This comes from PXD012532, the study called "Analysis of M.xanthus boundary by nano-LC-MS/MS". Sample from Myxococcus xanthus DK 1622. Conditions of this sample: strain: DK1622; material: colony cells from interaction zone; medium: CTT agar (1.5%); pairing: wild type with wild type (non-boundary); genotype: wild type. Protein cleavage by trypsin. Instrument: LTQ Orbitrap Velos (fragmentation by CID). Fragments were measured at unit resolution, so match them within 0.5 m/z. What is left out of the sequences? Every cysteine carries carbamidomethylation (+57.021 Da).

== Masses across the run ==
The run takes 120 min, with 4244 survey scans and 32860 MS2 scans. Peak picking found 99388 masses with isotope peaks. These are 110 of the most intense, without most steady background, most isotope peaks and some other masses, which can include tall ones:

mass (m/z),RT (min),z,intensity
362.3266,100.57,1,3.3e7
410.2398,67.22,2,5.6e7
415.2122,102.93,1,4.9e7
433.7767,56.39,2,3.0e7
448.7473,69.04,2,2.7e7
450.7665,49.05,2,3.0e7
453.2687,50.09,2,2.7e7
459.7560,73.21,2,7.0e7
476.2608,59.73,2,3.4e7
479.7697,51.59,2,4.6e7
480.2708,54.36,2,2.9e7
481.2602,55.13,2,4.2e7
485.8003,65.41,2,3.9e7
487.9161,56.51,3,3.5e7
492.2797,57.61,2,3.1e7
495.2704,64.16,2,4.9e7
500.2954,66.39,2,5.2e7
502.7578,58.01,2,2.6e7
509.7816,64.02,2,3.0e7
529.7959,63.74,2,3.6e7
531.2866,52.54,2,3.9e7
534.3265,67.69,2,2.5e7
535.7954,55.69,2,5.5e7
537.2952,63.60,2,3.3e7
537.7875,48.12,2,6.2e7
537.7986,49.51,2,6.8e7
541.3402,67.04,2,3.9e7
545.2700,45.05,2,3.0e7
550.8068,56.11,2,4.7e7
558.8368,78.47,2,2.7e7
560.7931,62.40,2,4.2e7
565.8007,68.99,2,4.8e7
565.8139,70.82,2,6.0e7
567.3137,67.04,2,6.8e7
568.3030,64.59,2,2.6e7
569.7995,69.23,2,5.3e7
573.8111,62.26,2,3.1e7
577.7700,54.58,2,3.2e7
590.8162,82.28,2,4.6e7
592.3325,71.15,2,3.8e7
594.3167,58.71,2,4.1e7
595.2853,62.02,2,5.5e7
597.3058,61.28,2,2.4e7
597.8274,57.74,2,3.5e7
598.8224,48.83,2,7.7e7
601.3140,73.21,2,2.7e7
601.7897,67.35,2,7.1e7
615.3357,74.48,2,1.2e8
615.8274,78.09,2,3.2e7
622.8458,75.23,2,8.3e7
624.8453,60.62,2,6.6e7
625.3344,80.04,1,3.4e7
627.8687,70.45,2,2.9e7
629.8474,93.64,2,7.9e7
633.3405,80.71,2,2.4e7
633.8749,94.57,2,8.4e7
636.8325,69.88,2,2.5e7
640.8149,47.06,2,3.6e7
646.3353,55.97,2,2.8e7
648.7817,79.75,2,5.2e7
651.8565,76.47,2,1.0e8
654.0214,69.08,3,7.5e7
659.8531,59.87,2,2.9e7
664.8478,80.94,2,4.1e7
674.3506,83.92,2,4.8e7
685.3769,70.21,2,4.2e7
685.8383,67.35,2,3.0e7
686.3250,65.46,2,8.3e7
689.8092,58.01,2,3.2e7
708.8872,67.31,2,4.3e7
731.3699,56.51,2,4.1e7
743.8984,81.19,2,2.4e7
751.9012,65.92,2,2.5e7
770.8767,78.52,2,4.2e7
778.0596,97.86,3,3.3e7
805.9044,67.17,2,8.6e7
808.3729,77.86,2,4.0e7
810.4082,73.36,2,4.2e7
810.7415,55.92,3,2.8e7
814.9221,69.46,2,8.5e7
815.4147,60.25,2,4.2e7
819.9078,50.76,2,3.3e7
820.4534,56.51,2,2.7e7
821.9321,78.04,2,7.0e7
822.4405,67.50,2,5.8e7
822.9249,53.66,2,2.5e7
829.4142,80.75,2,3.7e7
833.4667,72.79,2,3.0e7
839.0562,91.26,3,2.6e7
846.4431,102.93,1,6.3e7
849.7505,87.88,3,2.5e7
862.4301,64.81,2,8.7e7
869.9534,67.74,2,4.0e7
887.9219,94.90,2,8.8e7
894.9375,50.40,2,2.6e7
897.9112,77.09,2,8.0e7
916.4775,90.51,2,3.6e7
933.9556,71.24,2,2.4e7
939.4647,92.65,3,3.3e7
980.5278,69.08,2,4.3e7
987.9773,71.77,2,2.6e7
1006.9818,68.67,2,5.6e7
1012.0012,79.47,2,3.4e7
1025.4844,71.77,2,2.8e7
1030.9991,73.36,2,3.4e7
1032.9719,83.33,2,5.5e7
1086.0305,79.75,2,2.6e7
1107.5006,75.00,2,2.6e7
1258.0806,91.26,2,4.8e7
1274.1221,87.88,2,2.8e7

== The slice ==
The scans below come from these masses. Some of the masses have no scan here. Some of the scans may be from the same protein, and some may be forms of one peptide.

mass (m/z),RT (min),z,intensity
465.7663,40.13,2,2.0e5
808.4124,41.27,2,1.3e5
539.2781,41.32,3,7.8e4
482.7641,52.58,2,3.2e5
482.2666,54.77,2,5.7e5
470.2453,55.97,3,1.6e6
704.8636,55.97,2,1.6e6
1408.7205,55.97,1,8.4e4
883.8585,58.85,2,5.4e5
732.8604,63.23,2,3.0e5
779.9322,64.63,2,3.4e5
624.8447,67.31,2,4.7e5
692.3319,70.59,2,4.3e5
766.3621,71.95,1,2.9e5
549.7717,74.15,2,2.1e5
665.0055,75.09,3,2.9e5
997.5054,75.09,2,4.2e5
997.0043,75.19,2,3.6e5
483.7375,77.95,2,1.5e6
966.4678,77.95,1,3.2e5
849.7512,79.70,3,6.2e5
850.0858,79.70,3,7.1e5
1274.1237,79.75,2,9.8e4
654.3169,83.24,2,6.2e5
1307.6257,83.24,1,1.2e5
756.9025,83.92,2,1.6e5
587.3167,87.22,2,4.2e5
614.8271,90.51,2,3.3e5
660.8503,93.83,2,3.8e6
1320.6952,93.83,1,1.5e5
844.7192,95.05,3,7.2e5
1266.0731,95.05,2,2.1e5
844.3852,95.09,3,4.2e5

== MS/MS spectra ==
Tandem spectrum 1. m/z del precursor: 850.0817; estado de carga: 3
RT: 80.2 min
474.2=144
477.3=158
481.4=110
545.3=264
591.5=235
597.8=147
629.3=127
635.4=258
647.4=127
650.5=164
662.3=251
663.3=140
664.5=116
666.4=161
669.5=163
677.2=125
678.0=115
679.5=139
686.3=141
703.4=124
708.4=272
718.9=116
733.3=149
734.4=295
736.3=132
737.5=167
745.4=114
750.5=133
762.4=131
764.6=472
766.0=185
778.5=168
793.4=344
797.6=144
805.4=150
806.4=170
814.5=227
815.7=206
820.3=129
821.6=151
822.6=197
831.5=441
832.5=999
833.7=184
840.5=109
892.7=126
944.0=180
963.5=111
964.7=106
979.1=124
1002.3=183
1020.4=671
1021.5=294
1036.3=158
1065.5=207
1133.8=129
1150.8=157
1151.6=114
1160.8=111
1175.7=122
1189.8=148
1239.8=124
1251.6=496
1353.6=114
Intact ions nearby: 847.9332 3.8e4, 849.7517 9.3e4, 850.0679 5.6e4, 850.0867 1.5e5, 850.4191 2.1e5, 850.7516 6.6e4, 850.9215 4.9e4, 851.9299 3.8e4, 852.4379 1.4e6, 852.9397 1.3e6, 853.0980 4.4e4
Fragment assignments: 477.3: y(4), 662.3: y(6) +AN, 733.3: y(7) +A, 963.5: y(9) +DD, 1020.4: y(10) +G, 1353.6: y(13) +GYL, 1189.8: y(22)^2+, 650.5: b(6), 806.4: b(8) +VG, 708.4: b(13)^2+, 764.6: b(14)^2+ +L, 793.4: b(15)^2+ +G, 944.0: b(18)^2+ +DDA, 663.3: y(6) 13C, 1021.5: y(10) 13C
Peptide matches:
1. VAPERPVGLFQ[+0.9840]GYLGDDAANAACR, probability 70%
2. VAPERPVGLFQGYLGDDAANAACR at M+1, probability 20%
Either deamidation, or the instrument picked a heavier isotope.
From: AMP-binding protein (MXAN_0949, Q1DDR3)

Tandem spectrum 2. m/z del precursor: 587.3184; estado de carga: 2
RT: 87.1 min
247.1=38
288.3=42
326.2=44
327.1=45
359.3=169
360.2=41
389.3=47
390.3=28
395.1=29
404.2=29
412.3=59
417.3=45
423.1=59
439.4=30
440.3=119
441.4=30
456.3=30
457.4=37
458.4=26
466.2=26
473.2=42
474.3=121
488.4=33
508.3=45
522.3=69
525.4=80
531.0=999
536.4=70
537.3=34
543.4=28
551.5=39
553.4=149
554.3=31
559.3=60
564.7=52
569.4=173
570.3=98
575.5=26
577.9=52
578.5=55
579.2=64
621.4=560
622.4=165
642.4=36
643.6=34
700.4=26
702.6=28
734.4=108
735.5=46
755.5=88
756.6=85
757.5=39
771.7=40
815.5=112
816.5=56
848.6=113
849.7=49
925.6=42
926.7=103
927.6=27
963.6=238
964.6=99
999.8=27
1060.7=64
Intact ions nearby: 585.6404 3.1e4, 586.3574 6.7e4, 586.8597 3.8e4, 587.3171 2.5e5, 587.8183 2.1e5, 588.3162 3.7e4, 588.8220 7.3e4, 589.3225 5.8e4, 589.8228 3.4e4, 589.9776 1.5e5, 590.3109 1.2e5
Fragment assignments: 288.3: y(2) +IR, 359.3: y(3) +A, 474.3: y(4) +D, 621.4: y(5) +F, 734.4: y(6) +I, 848.6: y(7) +N, 963.6: y(8) +D, 1060.7: y(9) +P, 531.0: y(9)^2+, 326.2: b(3) +LPD, 440.3: b(4) +N, 553.4: b(5) +I, 700.4: b(6) +F, 815.5: b(7) +D, 457.4: y(4)-NH3, 536.4: b(5)-NH3, 412.3: a(4), 525.4: a(5), 360.2: y(3) 13C, 441.4: b(4) 13C, 554.3: b(5) 13C, 622.4: y(5) 13C, 735.5: y(6) 13C, 816.5: b(7) 13C, 849.7: y(7) 13C, 964.6: y(8) 13C
Peptide matches:
1. LPDNIFDAIR, probability 99%
From: Glutamine synthetase (glnA, Q1DDV0)

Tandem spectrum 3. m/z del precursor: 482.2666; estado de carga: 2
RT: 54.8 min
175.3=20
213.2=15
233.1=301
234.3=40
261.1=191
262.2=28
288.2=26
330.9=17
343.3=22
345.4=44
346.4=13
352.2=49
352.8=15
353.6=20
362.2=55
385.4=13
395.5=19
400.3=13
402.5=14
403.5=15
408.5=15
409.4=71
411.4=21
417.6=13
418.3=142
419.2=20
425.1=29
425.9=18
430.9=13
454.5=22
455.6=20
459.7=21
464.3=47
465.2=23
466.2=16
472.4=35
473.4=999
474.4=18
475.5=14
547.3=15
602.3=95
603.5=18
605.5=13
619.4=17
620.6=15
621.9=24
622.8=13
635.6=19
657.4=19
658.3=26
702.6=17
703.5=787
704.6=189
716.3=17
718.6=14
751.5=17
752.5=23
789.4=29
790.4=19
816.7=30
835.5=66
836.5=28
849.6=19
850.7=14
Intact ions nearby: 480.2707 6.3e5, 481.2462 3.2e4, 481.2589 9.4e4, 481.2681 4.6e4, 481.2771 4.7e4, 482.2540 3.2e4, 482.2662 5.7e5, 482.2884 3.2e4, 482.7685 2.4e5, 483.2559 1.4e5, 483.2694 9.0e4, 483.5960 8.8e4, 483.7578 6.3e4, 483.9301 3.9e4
Fragment assignments: 175.3: y(1) +R, 288.2: y(2) +L, 345.4: y(3) +G, 602.3: y(5) +EQ, 703.5: y(6) +T, 352.2: y(6)^2+, 816.7: y(7) +L, 261.1: b(2) +FL, 362.2: b(3) +T, 789.4: b(7), 658.3: b(6)-H2O, 233.1: a(2), 603.5: y(5) 13C, 704.6: y(6) 13C, 790.4: b(7) 13C
Peptide matches:
1. FLTEQGLR, probability 99%
From: AMP-binding protein (MXAN_0949, Q1DDR3)

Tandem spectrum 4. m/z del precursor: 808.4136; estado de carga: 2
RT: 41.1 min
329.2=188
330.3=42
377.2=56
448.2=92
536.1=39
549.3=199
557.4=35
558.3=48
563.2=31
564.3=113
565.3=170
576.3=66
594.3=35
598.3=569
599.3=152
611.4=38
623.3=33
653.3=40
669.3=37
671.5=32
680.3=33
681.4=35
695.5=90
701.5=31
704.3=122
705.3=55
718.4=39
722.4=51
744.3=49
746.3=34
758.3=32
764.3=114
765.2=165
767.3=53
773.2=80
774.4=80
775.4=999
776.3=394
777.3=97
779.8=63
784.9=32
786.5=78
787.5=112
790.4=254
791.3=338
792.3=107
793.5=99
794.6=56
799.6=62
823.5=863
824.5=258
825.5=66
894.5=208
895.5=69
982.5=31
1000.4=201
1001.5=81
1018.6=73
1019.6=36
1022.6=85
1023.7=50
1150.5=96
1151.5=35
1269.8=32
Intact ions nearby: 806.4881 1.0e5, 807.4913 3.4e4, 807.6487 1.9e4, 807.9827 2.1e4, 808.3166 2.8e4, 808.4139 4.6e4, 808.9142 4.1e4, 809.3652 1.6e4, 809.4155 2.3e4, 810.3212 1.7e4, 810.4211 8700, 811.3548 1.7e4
Fragment assignments: 329.2: y(3) +PGR, 598.3: y(6) +PTA, 669.3: y(7) +A, 823.5: y(9) +PG, 894.5: y(10) +A, 1022.6: y(11) +Q, 1150.5: y(12) +Q, 611.4: y(13)^2+ +A, 695.5: y(15)^2+ +PA, 594.3: b(6), 722.4: b(7) +Q, 1018.6: b(11), 377.2: b(4)-H2O, 448.2: b(5)-H2O, 576.3: b(6)-H2O, 704.3: b(7)-H2O, 775.4: b(8)-H2O, 1000.4: b(11)-H2O, 1269.8: b(14)-H2O, 599.3: y(6) 13C, 776.3: b(8)-H2O 13C, 824.5: y(9) 13C, 895.5: y(10) 13C, 1019.6: b(11) 13C, 1023.7: y(11) 13C, 1151.5: y(12) 13C
Peptide matches:
1. EPPAAQQAPGAPTAPGR, probability 99%
From: Uncharacterized protein (MXAN_3082, Q1D7T8)

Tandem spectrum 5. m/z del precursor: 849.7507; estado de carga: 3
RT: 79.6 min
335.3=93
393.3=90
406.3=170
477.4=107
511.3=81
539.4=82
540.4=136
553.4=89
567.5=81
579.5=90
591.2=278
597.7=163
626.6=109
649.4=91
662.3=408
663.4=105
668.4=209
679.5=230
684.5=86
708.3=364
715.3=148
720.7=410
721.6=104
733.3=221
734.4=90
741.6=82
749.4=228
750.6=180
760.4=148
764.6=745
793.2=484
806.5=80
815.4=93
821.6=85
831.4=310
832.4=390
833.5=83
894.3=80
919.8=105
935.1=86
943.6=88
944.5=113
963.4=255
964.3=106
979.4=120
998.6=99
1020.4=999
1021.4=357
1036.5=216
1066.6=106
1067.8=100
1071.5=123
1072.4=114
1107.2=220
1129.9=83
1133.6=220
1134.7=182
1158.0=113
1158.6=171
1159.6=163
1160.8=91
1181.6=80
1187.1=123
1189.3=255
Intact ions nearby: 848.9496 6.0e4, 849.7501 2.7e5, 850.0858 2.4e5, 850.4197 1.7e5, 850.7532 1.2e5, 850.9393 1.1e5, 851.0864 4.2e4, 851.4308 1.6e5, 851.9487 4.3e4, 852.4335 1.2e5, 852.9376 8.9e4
Fragment assignments: 335.3: y(2) +CR, 591.2: y(5) +NAA, 662.3: y(6) +A, 733.3: y(7) +A, 963.4: y(9) +DD, 1020.4: y(10) +G, 1133.6: y(11) +L, 741.6: y(14)^2+ +QGY, 1189.3: y(22)^2+, 553.4: b(5), 749.4: b(7) +PV, 806.5: b(8) +G, 1066.6: b(10) +LF, 626.6: b(12)^2+ +QG, 708.3: b(13)^2+ +Y, 764.6: b(14)^2+ +L, 943.6: b(18)^2+, 1071.5: b(21)^2+ +ANA, 1107.2: b(22)^2+ +A, 1187.1: b(23)^2+ +C, 793.2: b(15)^2+ or y(22)^3+, 663.4: y(6) 13C, 734.4: y(7) 13C, 964.3: y(9) 13C, 1021.4: y(10) 13C, 1134.7: y(11) 13C
Peptide matches:
1. VAPERPVGLFQGYLGDDAANAACR, probability 99%
From: AMP-binding protein (MXAN_0949, Q1DDR3)

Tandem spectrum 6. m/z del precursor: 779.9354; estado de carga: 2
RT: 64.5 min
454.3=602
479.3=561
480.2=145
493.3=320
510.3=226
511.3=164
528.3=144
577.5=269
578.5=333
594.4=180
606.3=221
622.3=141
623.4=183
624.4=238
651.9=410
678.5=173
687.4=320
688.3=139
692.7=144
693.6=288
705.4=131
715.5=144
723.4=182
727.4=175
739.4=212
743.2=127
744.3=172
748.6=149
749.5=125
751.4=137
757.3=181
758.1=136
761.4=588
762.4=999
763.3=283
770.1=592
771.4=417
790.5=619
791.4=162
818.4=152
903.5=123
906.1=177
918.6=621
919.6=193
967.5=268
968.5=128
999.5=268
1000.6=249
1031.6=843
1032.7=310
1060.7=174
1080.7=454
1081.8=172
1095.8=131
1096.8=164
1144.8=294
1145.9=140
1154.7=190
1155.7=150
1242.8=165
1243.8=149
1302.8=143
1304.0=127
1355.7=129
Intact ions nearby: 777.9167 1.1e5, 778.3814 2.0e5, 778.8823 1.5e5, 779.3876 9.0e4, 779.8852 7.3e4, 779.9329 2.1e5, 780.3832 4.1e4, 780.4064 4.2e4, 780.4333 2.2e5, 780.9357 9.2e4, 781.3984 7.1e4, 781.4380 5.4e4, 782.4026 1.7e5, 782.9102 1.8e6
Fragment assignments: 479.3: y(5), 594.4: y(6) +D, 790.5: y(8) +PV, 918.6: y(9) +K, 1031.6: y(10) +L, 1144.8: y(11) +I, 1302.8: y(13) +GT, 651.9: y(13)^2+, 687.4: y(14)^2+ +A, 528.3: b(6), 1080.7: b(11), 1355.7: b(14) +GFA, 510.3: b(6)-H2O, 623.4: b(7)-H2O, 624.4: b(7)-NH3, 751.4: b(8)-H2O, 678.5: b(14)^2+ or y(14)-H2O^2+, 771.4: p-H2O^2+, 480.2: y(5) 13C, 791.4: y(8) 13C, 919.6: y(9) 13C, 1032.7: y(10) 13C, 1081.8: b(11) 13C, 1145.9: y(11) 13C, 1304.0: y(13) 13C
Peptide matches:
1. NAAGTILKPVDGFAGK, probability 99%
From: Glutathione synthetase (gshB, Q1DGC3)

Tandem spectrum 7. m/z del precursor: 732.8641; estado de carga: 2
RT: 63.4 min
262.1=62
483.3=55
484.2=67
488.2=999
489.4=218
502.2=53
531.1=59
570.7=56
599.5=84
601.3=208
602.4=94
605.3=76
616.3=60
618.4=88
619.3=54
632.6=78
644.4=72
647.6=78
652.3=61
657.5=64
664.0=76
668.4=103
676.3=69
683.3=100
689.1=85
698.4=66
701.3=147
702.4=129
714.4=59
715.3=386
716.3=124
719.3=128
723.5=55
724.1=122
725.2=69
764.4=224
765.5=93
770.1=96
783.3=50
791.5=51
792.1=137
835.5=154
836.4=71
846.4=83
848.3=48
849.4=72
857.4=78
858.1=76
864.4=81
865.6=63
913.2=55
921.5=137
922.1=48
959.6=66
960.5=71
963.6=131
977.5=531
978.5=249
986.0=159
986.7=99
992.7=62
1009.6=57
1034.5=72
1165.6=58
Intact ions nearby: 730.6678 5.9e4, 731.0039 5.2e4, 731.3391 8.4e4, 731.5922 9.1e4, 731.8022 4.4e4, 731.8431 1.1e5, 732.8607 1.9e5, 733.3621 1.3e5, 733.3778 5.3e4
Fragment assignments: 262.1: y(2) +SR, 488.2: y(4) +PE, 601.3: y(5) +I, 764.4: y(6) +Y, 835.5: y(7) +A, 963.6: y(8) +Q, 1034.5: y(9) +A, 1165.6: y(10) +M, 668.4: y(12)^2+ +AV, 502.2: b(5), 701.3: b(7) +QA, 864.4: b(8) +Y, 977.5: b(9) +I, 484.2: b(5)-H2O, 683.3: b(7)-H2O, 846.4: b(8)-H2O, 959.6: b(9)-H2O, 960.5: b(9)-NH3, 724.1: p-H2O^2+, 489.4: y(4) 13C, 602.4: y(5) 13C, 765.5: y(6) 13C, 978.5: b(9) 13C
Peptide matches:
1. EAVMAQAYIPESR, probability 99%
From: Glutathione synthetase (gshB, Q1DGC3)

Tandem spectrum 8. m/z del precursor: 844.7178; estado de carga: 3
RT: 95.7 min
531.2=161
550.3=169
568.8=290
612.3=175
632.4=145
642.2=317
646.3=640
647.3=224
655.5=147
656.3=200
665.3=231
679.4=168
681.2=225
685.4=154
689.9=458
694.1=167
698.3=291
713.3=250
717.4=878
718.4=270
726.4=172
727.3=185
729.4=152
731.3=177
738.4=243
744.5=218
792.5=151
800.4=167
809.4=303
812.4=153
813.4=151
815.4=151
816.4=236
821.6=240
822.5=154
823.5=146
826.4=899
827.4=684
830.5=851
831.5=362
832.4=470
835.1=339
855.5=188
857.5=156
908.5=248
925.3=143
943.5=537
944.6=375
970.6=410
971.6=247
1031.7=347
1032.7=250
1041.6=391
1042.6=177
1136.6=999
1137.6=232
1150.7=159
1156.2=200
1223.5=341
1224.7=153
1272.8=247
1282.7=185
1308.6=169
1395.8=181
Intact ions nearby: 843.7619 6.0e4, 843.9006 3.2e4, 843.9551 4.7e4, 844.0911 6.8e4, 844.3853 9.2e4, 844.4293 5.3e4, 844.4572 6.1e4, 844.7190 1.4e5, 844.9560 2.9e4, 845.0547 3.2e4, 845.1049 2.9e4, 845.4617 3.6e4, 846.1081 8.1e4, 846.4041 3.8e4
Fragment assignments: 550.3: y(4), 665.3: y(5) +D, 908.5: y(7) +GW, 1136.6: y(9) +PM, 568.8: y(9)^2+, 1223.5: y(10) +S, 612.3: y(10)^2+, 1308.6: b(12), 1395.8: b(13) +S, 698.3: b(13)^2+, 812.4: b(15)^2+ +PM, 1137.6: y(9) 13C, 1224.7: y(10) 13C
Peptide matches:
1. NLFHDQNGPDGLSPMGWDFIDR at M+1, probability 85%
From: Glutamine synthetase (glnA, Q1DDV0)

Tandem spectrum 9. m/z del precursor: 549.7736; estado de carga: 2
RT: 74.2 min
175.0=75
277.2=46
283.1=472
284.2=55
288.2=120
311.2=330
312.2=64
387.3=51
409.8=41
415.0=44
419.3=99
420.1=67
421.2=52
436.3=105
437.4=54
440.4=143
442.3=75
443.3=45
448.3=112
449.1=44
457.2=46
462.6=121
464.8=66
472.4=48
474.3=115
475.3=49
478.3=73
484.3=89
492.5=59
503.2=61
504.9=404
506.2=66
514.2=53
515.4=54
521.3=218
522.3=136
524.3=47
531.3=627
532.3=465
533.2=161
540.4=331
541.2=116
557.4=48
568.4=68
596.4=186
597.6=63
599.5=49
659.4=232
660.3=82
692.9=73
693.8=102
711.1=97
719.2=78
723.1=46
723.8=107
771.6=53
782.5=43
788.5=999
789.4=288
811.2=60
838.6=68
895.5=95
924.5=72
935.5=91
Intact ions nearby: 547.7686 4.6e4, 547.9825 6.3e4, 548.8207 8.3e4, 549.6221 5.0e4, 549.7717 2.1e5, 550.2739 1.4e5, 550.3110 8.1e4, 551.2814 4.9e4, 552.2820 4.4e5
Fragment assignments: 175.0: y(1) +R, 288.2: y(2) +L, 474.3: y(3) +W, 531.3: y(4) +G, 659.4: y(5) +Q, 788.5: y(6) +E, 935.5: y(7) +F, 311.2: b(2) +YF, 440.4: b(3) +E, 568.4: b(4) +Q, 924.5: b(7) +GWL, 457.2: y(3)-NH3, 514.2: y(4)-NH3, 283.1: a(2), 540.4: p-H2O^2+, 475.3: y(3) 13C, 660.3: y(5) 13C, 789.4: y(6) 13C
Peptide matches:
1. YFEQGWLR, probability 99%
From: Glutathione synthetase (gshB, Q1DGC3)

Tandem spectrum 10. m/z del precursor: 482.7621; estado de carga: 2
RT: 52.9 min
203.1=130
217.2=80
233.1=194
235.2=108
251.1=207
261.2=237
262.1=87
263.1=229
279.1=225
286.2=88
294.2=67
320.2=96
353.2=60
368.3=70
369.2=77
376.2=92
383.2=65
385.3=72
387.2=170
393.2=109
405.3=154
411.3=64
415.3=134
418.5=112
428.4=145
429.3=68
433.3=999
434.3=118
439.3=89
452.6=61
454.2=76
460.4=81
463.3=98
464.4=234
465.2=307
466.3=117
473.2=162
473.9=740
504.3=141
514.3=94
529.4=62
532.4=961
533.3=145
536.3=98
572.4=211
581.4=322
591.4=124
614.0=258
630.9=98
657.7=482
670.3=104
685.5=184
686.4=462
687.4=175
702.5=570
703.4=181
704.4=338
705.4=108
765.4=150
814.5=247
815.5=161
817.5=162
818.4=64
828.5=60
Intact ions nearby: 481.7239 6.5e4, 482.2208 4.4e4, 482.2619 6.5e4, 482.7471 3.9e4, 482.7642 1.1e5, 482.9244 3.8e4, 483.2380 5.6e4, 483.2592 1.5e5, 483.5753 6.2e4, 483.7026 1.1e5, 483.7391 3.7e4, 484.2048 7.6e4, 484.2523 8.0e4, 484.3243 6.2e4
Fragment assignments: 376.2: y(4), 217.2: y(5)^2+ +G, 532.4: y(6) +V, 702.5: y(8) +GL, 817.5: y(9) +D, 263.1: b(2) +FD, 320.2: b(3) +G, 818.4: b(9), 235.2: a(2), 405.3: a(4), 415.3: b(4)-H2O or y(5)-H2O, 433.3: y(5) or b(4), 514.3: b(5)-H2O or y(6)-H2O, 473.9: p-H2O^2+, 533.3: y(6) 13C, 703.4: y(8) 13C
Peptide matches:
1. FDGLVGTAGK, probability 99%
From: AMP-binding protein (MXAN_0949, Q1DDR3)

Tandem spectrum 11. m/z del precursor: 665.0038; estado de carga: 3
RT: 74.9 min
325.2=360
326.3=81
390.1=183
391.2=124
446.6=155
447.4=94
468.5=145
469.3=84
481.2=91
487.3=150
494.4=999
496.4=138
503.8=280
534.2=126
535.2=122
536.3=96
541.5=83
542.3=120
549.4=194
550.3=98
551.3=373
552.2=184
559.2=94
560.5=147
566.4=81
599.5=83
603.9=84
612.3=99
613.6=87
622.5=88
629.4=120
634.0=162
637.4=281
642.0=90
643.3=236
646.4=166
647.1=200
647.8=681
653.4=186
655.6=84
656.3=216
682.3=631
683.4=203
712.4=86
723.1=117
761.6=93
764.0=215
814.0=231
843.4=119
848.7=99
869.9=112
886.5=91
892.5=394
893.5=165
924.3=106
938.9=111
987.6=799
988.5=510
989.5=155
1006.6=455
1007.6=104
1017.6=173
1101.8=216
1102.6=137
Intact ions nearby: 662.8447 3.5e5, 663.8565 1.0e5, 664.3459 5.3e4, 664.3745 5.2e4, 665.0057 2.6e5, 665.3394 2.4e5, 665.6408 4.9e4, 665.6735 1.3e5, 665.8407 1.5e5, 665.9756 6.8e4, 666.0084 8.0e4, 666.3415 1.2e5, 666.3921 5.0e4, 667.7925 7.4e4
Fragment assignments: 549.4: y(4), 761.6: y(6) +VI, 987.6: y(8) +PE, 494.4: y(8)^2+, 551.3: y(9)^2+ +N, 496.4: b(5), 682.3: b(7) +GE, 892.5: b(9) +PL, 1006.6: b(10) +N, 503.8: b(10)^2+, 723.1: b(14)^2+, 683.4: b(7) 13C, 893.5: b(9) 13C, 988.5: y(8) 13C, 1007.6: b(10) 13C
Peptide matches:
1. HTVSAGEPLNPEVIDTWK, probability 99%
From: AMP-binding protein (MXAN_0949, Q1DDR3)

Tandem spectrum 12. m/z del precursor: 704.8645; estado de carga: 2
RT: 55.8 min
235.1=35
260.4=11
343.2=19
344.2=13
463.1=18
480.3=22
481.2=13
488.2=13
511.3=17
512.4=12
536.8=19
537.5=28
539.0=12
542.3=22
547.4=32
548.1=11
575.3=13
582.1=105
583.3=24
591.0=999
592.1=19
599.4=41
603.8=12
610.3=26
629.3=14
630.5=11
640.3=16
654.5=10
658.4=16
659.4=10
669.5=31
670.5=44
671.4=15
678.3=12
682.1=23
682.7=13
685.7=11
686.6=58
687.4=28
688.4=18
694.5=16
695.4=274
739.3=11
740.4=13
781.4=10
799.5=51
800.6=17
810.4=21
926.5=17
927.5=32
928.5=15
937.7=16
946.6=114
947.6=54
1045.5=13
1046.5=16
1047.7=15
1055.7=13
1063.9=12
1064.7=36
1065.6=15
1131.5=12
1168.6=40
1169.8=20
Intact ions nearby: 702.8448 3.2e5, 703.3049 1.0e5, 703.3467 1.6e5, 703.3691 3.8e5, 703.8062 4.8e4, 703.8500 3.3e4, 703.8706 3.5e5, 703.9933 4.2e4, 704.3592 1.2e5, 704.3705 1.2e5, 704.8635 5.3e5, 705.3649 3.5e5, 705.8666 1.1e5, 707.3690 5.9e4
Fragment assignments: 599.4: y(5), 670.5: y(6) +A, 799.5: y(7) +E, 946.6: y(8) +F, 542.3: y(9)^2+ +H, 591.0: y(10)^2+ +P, 610.3: b(5), 810.4: b(7) +EA, 582.1: y(10)-H2O^2+, 695.4: p-H2O^2+, 671.4: y(6) 13C, 800.6: y(7) 13C, 947.6: y(8) 13C
Peptide matches:
1. LDPHFEAPNQIK, probability 99%
From: Glutamine synthetase (glnA, Q1DDV0)

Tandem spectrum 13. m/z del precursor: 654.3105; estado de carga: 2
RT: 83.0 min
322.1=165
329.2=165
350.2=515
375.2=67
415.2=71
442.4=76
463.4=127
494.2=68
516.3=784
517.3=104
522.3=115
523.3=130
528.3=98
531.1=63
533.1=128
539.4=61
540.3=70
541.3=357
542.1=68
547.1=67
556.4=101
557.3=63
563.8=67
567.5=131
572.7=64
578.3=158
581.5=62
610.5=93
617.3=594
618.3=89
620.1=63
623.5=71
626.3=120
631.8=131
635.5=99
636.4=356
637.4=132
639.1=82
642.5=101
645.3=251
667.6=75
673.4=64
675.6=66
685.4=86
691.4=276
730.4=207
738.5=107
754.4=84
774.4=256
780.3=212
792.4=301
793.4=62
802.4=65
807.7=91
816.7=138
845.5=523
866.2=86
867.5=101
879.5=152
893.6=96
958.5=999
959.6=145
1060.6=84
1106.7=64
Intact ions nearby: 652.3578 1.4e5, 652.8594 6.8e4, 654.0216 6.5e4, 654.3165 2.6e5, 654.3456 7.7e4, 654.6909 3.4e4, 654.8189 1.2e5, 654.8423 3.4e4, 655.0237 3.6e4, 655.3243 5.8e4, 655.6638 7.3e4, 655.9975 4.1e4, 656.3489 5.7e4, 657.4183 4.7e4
Fragment assignments: 516.3: y(4), 617.3: y(5) +T, 730.4: y(6) +L, 845.5: y(7) +D, 958.5: y(8) +L, 350.2: b(2) +YW, 463.4: b(3) +L, 578.3: b(4) +D, 691.4: b(5) +L, 792.4: b(6) +T, 673.4: b(5)-H2O, 774.4: b(6)-H2O, 322.1: a(2), 645.3: p-H2O^2+, 517.3: y(4) 13C, 618.3: y(5) 13C, 793.4: b(6) 13C, 959.6: y(8) 13C
Peptide matches:
1. YWLDLTPEDR, probability 90%
From: AMP-binding protein (MXAN_0949, Q1DDR3)

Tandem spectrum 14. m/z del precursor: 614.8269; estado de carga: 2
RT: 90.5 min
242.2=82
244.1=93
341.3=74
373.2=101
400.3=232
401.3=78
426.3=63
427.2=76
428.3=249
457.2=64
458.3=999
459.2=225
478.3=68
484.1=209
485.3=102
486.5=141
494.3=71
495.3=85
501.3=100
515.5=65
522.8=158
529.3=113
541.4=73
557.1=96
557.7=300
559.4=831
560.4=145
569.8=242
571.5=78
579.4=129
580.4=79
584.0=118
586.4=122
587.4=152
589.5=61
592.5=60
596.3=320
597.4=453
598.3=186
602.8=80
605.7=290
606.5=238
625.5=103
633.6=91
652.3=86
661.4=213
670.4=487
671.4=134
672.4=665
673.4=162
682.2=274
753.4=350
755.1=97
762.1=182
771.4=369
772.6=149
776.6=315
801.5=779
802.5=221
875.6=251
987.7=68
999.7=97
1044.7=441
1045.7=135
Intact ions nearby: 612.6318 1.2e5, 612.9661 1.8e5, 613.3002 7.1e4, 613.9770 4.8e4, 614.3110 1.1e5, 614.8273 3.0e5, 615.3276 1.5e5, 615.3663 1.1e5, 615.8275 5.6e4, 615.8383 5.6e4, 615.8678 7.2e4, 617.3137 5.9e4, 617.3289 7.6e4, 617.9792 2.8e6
Fragment assignments: 458.3: y(3) +PWR, 559.4: y(4) +T, 672.4: y(5) +L, 801.5: y(6) +E, 494.3: y(7)^2+ +W, 1044.7: y(8) +G, 579.4: y(9)^2+ +L, 242.2: b(3) +ALG, 428.3: b(4) +W, 670.4: b(6) +EL, 771.4: b(7) +T, 541.4: y(4)-H2O, 652.3: b(6)-H2O, 753.4: b(7)-H2O, 400.3: a(4), 529.3: a(5), 459.2: y(3) 13C, 560.4: y(4) 13C, 671.4: b(6) 13C, 673.4: y(5) 13C, 772.6: b(7) 13C, 802.5: y(6) 13C, 1045.7: y(8) 13C
Peptide matches:
1. ALGWELTPWR, probability 99%
From: Xanthine dehydrogenase family protein molybdopterin-binding subunit (HNV28_02390, A0A7Y4MPC0)

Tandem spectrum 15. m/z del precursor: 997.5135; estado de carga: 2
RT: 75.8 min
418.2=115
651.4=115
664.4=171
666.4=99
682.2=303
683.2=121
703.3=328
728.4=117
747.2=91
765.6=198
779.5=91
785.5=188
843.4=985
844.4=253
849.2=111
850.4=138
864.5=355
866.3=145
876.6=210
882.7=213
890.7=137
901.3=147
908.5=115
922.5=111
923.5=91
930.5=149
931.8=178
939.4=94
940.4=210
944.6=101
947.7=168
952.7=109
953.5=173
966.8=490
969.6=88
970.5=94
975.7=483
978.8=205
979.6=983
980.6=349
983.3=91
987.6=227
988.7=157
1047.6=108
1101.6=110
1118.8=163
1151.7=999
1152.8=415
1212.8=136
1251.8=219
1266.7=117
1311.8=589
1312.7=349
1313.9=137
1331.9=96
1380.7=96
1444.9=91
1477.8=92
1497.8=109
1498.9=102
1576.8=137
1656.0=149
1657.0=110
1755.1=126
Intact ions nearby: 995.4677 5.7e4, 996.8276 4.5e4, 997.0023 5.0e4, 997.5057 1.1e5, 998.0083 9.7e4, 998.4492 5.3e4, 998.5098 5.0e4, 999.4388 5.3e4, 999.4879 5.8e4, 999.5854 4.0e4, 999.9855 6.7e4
Fragment assignments: 890.7: y(7), 987.6: y(8) +P, 1101.6: y(9) +N, 1311.8: y(11) +PL, 1497.8: y(13) +GE, 1656.0: y(15) +SA, 1755.1: y(16) +V, 682.2: b(7), 779.5: b(8) +P, 666.4: b(13)^2+, 1444.9: b(14) +I, 969.6: y(8)-H2O, 970.5: y(8)-NH3, 664.4: b(7)-H2O, 683.2: b(7) 13C, 988.7: y(8) 13C, 1312.7: y(11) 13C, 1498.9: y(13) 13C, 1657.0: y(15) 13C
Peptide matches:
1. HTVSAGEPLNPEVIDTWK at M+1, probability 99%
From: AMP-binding protein (MXAN_0949, Q1DDR3)

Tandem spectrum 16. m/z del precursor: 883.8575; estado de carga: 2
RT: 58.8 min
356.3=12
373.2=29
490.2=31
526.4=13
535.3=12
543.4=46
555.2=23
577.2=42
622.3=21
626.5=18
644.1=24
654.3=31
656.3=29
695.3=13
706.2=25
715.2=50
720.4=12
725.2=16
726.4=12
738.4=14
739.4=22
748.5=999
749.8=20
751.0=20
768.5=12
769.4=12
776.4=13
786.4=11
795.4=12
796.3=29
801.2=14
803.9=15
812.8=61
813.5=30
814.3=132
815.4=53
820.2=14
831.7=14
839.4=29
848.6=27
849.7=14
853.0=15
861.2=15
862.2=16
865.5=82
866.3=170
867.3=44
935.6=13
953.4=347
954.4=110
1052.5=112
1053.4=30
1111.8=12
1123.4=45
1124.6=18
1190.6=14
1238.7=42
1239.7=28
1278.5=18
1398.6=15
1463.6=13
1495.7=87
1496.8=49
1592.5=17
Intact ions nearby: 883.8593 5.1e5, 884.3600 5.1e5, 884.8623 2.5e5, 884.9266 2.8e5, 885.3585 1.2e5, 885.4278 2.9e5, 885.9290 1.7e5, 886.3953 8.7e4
Fragment assignments: 490.2: y(3) +WER, 577.2: y(4) +S, 706.2: y(5) +E, 866.3: y(6) +C, 953.4: y(7) +S, 1052.5: y(8) +V, 1123.4: y(9) +A, 1495.7: y(12) +PCD, 748.5: y(12)^2+, 812.8: y(13)^2+ +E, 848.6: y(14)^2+ +A, 644.1: b(6), 715.2: b(7) +A, 814.3: b(8) +V, 1592.5: b(14), 739.4: y(12)-H2O^2+, 839.4: y(14)-H2O^2+, 796.3: b(8)-H2O, 815.4: b(8) 13C, 867.3: y(6) 13C, 954.4: y(7) 13C, 1053.4: y(8) 13C, 1124.6: y(9) 13C, 1496.8: y(12) 13C
Peptide matches:
1. AAEPCDAVSCESWER, probability 99%
From: Invertase recombinase-like protein (MXAN_6270, Q1CYX4)

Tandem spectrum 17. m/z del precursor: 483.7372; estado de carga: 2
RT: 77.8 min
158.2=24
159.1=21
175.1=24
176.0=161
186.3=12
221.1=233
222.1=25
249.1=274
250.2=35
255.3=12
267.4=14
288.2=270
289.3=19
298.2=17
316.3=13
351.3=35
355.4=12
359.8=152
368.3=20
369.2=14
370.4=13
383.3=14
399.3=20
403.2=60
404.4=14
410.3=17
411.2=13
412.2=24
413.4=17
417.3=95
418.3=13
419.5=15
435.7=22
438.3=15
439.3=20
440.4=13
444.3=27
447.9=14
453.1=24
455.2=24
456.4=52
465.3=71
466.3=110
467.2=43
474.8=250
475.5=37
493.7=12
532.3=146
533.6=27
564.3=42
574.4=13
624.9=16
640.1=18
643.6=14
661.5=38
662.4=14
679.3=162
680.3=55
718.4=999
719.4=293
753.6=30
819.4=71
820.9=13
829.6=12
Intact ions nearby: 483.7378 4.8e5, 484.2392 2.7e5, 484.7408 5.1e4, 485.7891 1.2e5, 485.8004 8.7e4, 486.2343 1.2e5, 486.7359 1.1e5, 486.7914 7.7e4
Fragment assignments: 175.1: y(1) +R, 288.2: y(2) +L, 403.2: y(3) +D, 532.3: y(4) +E, 718.4: y(5) +W, 359.8: y(5)^2+, 819.4: y(6) +T, 249.1: b(2) +FT, 564.3: b(4) +WE, 679.3: b(5) +D, 158.2: y(1)-NH3, 417.3: b(3)-H2O, 221.1: a(2), 474.8: p-H2O^2+, 159.1: W immonium, 404.4: y(3) 13C, 418.3: b(3)-H2O 13C, 680.3: b(5) 13C, 719.4: y(5) 13C
Peptide matches:
1. FTWEDLR, probability 99%
From: AMP-binding protein (MXAN_0949, Q1DDR3)

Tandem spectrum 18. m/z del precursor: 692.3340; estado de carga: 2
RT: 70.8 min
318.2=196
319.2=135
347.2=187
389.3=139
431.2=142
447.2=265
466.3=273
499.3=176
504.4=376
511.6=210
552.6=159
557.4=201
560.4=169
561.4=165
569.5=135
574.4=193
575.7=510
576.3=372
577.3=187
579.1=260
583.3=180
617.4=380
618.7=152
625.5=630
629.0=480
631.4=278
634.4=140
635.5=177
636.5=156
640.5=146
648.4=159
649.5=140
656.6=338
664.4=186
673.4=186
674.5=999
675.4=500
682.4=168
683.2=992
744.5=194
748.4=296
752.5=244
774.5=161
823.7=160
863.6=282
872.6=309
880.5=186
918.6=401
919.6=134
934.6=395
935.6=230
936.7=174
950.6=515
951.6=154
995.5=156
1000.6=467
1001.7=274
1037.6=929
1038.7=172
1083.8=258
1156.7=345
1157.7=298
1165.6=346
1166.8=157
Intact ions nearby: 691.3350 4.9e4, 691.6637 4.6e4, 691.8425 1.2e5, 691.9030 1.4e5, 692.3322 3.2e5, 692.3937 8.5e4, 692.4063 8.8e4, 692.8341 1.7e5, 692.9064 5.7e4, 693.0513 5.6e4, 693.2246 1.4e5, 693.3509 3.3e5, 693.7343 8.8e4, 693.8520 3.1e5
Fragment assignments: 389.3: y(3) +TIR, 504.4: y(4) +D, 617.4: y(5) +L, 748.4: y(6) +M, 863.6: y(7) +D, 950.6: y(8) +S, 1037.6: y(9) +S, 1165.6: y(11) +GA, 583.3: y(11)^2+, 347.2: b(4), 880.5: b(9), 995.5: b(10) +D, 683.2: p-H2O^2+, 951.6: y(8) 13C, 1038.7: y(9) 13C, 1166.8: y(11) 13C
Peptide matches:
1. FAGASSDMLDTIR, probability 99%
From: Large ribosomal subunit protein uL30 (rpmD, Q1D757)

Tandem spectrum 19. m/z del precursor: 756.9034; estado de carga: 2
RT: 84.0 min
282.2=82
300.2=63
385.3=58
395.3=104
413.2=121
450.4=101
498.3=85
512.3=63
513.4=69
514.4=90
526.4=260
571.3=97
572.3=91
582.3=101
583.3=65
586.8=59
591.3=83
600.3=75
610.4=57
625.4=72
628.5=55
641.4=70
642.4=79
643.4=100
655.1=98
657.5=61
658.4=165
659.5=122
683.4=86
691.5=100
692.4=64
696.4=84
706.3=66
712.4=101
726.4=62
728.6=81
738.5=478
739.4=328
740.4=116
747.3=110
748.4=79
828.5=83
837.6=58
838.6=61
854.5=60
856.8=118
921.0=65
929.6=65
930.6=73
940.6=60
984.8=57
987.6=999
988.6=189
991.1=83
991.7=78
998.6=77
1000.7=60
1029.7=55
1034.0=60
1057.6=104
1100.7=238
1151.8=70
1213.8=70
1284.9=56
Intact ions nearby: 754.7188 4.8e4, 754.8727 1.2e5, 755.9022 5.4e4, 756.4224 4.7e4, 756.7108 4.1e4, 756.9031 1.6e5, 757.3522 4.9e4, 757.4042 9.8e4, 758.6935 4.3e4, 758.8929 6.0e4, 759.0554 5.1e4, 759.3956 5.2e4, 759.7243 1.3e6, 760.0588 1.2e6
Fragment assignments: 591.3: y(5), 987.6: y(9), 1100.7: y(10) +L, 413.2: b(4), 526.4: b(5) +L, 712.4: b(7) +EG, 691.5: y(13)-H2O^2+, 395.3: b(4)-H2O, 385.3: a(4), 498.3: a(5), 988.6: y(9) 13C
Peptide matches:
1. ILDALEGLPAM[+15.9949]EPK, probability 95%
From: ATP-dependent zinc metalloprotease FtsH (ftsH, Q1D491)

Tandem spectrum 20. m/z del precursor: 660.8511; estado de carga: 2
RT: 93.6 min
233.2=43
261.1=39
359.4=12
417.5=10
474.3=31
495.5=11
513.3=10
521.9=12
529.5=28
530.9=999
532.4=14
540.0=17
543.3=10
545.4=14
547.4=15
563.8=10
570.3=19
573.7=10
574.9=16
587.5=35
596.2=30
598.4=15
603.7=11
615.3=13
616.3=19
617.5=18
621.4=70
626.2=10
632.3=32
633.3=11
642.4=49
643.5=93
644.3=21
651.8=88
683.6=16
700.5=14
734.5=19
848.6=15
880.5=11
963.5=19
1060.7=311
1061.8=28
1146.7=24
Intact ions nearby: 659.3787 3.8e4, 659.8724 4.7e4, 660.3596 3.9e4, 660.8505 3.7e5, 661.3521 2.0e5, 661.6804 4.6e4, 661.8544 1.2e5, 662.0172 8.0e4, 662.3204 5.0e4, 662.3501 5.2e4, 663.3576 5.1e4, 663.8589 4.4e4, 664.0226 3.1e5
Compared with scan 2, this peptide measures about 147.07 Da heavier. The peaks in common include scan 2's y(4), y(5), y(9) and y(9)^2+.
Fragment assignments: 474.3: y(4), 621.4: y(5) +F, 1060.7: y(9), 530.9: y(9)^2+, 261.1: b(2) +FL, 1146.7: b(10), 233.2: a(2), 651.8: p-H2O^2+, 1061.8: y(9) 13C
Peptide matches:
1. FLPDNIFDAIR, probability 99%
From: Glutamine synthetase (glnA, Q1DDV0)

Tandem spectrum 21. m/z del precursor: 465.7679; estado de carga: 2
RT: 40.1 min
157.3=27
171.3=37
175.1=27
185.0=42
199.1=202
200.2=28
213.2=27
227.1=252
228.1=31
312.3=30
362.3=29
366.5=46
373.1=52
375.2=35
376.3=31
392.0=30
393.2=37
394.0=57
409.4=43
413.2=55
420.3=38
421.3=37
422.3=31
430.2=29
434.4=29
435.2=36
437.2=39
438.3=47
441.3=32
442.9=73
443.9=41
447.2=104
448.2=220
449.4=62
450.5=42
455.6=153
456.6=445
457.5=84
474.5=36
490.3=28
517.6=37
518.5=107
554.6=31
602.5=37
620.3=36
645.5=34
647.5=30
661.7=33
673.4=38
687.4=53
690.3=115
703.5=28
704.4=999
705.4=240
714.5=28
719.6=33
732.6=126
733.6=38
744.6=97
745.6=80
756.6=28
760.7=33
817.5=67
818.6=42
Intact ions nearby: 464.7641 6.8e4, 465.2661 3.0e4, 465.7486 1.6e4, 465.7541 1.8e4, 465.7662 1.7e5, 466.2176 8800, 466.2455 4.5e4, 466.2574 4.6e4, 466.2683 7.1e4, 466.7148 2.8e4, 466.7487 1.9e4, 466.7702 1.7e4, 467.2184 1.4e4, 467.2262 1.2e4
Fragment assignments: 175.1: y(1) +R, 518.5: y(4) +TLE, 704.4: y(6) +GE, 817.5: y(7) +L, 227.1: b(2) +LL, 413.2: b(4) +GE, 756.6: b(7) +TLE, 199.1: a(2), 456.6: p-H2O^2+, 705.4: y(6) 13C, 818.6: y(7) 13C
Peptide matches:
1. LLGETLER, probability 65%

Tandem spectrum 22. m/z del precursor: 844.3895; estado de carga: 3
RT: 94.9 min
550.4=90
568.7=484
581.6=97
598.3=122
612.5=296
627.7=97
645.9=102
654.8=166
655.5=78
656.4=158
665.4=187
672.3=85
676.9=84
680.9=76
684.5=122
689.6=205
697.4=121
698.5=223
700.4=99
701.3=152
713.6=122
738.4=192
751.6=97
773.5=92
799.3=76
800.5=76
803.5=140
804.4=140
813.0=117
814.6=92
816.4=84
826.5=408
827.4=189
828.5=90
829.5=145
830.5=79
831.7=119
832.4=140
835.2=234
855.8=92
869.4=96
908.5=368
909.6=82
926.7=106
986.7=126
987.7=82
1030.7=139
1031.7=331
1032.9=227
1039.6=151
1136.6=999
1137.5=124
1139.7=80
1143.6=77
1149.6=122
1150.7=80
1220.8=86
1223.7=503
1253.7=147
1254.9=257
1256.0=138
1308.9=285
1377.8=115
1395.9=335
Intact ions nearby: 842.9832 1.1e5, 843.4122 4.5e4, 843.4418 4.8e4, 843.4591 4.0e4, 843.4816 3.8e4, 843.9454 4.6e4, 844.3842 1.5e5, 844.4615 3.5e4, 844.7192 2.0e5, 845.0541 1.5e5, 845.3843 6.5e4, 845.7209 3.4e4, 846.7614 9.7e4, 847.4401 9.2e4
Fragment assignments: 550.4: y(4), 665.4: y(5) +D, 908.5: y(7) +GW, 1039.6: y(8) +M, 1136.6: y(9) +P, 568.7: y(9)^2+, 1223.7: y(10) +S, 612.5: y(10)^2+, 697.4: y(12)^2+ +GL, 869.4: b(7), 598.3: b(11)^2+, 1395.9: b(13) +LS, 698.5: b(13)^2+, 1143.6: y(20)-H2O^2+, 645.9: b(12)-H2O^2+, 689.6: b(13)-H2O^2+, 803.5: y(14)^2+ or b(15)-H2O^2+, 909.6: y(7) 13C, 1137.5: y(9) 13C
Peptide matches:
1. NLFHDQNGPDGLSPMGWDFIDR, probability 99%
From: Glutamine synthetase (glnA, Q1DDV0)

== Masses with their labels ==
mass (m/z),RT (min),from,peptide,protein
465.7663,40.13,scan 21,LLGETLER (uncertain),-
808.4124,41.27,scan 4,EPPAAQQAPGAPTAPGR,Uncharacterized protein (Q1D7T8)
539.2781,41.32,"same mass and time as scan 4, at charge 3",EPPAAQQAPGAPTAPGR,Uncharacterized protein (Q1D7T8)
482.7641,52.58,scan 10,FDGLVGTAGK,AMP-binding protein (Q1DDR3)
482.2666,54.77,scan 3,FLTEQGLR,AMP-binding protein (Q1DDR3)
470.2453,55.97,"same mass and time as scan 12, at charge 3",LDPHFEAPNQIK,glnA
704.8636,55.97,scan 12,LDPHFEAPNQIK,glnA
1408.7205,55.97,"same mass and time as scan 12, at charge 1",LDPHFEAPNQIK,glnA
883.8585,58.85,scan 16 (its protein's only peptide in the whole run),AAEPCDAVSCESWER,Invertase recombinase-like protein (Q1CYX4) (rests on one peptide)
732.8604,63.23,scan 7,EAVMAQAYIPESR,gshB
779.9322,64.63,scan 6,NAAGTILKPVDGFAGK,gshB
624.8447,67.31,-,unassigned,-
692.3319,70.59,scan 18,FAGASSDMLDTIR,rpmD
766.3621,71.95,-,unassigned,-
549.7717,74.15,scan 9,YFEQGWLR,gshB
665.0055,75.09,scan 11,HTVSAGEPLNPEVIDTWK,AMP-binding protein (Q1DDR3)
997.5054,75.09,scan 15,HTVSAGEPLNPEVIDTWK at M+1,AMP-binding protein (Q1DDR3)
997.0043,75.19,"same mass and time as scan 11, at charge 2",HTVSAGEPLNPEVIDTWK,AMP-binding protein (Q1DDR3)
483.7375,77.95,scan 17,FTWEDLR,AMP-binding protein (Q1DDR3)
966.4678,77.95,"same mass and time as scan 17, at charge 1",FTWEDLR,AMP-binding protein (Q1DDR3)
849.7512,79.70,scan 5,VAPERPVGLFQGYLGDDAANAACR,AMP-binding protein (Q1DDR3)
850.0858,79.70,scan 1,VAPERPVGLFQ[+0.9840]GYLGDDAANAACR (uncertain),AMP-binding protein (Q1DDR3)
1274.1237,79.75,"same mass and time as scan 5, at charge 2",VAPERPVGLFQGYLGDDAANAACR,AMP-binding protein (Q1DDR3)
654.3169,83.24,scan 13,YWLDLTPEDR,AMP-binding protein (Q1DDR3)
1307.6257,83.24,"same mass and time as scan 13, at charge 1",YWLDLTPEDR,AMP-binding protein (Q1DDR3)
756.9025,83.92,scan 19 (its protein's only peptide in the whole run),ILDALEGLPAM[+15.9949]EPK,ftsH (rests on one peptide)
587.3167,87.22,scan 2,LPDNIFDAIR,glnA
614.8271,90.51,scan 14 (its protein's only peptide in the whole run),ALGWELTPWR,Xanthine dehydrogenase family protein molybdopterin-binding subunit (A0A7Y4MPC0) (rests on one peptide)
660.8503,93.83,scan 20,FLPDNIFDAIR,glnA
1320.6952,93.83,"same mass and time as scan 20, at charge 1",FLPDNIFDAIR,glnA
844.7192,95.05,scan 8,NLFHDQNGPDGLSPMGWDFIDR at M+1,glnA
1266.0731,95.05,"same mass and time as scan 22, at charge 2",NLFHDQNGPDGLSPMGWDFIDR,glnA
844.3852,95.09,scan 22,NLFHDQNGPDGLSPMGWDFIDR,glnA

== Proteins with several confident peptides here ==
- Scans 1, 3, 5, 10, 11, 13, 15 and 17: 6 peptides of AMP-binding protein (MXAN_0949, Q1DDR3). These scans cover residues 69-75, 84-91, 154-163, 235-244, 322-339 and 403-426 of its 555 residues.
- Scans 2, 8, 12, 20 and 22: 4 peptides of Glutamine synthetase (glnA, Q1DDV0). These scans cover residues 293-314, 336-347 and 410-420 of its 479 residues.
- Scans 6, 7 and 9: 3 peptides of Glutathione synthetase (gshB, Q1DGC3). These scans cover residues 39-46, 157-172 and 197-209 of its 322 residues.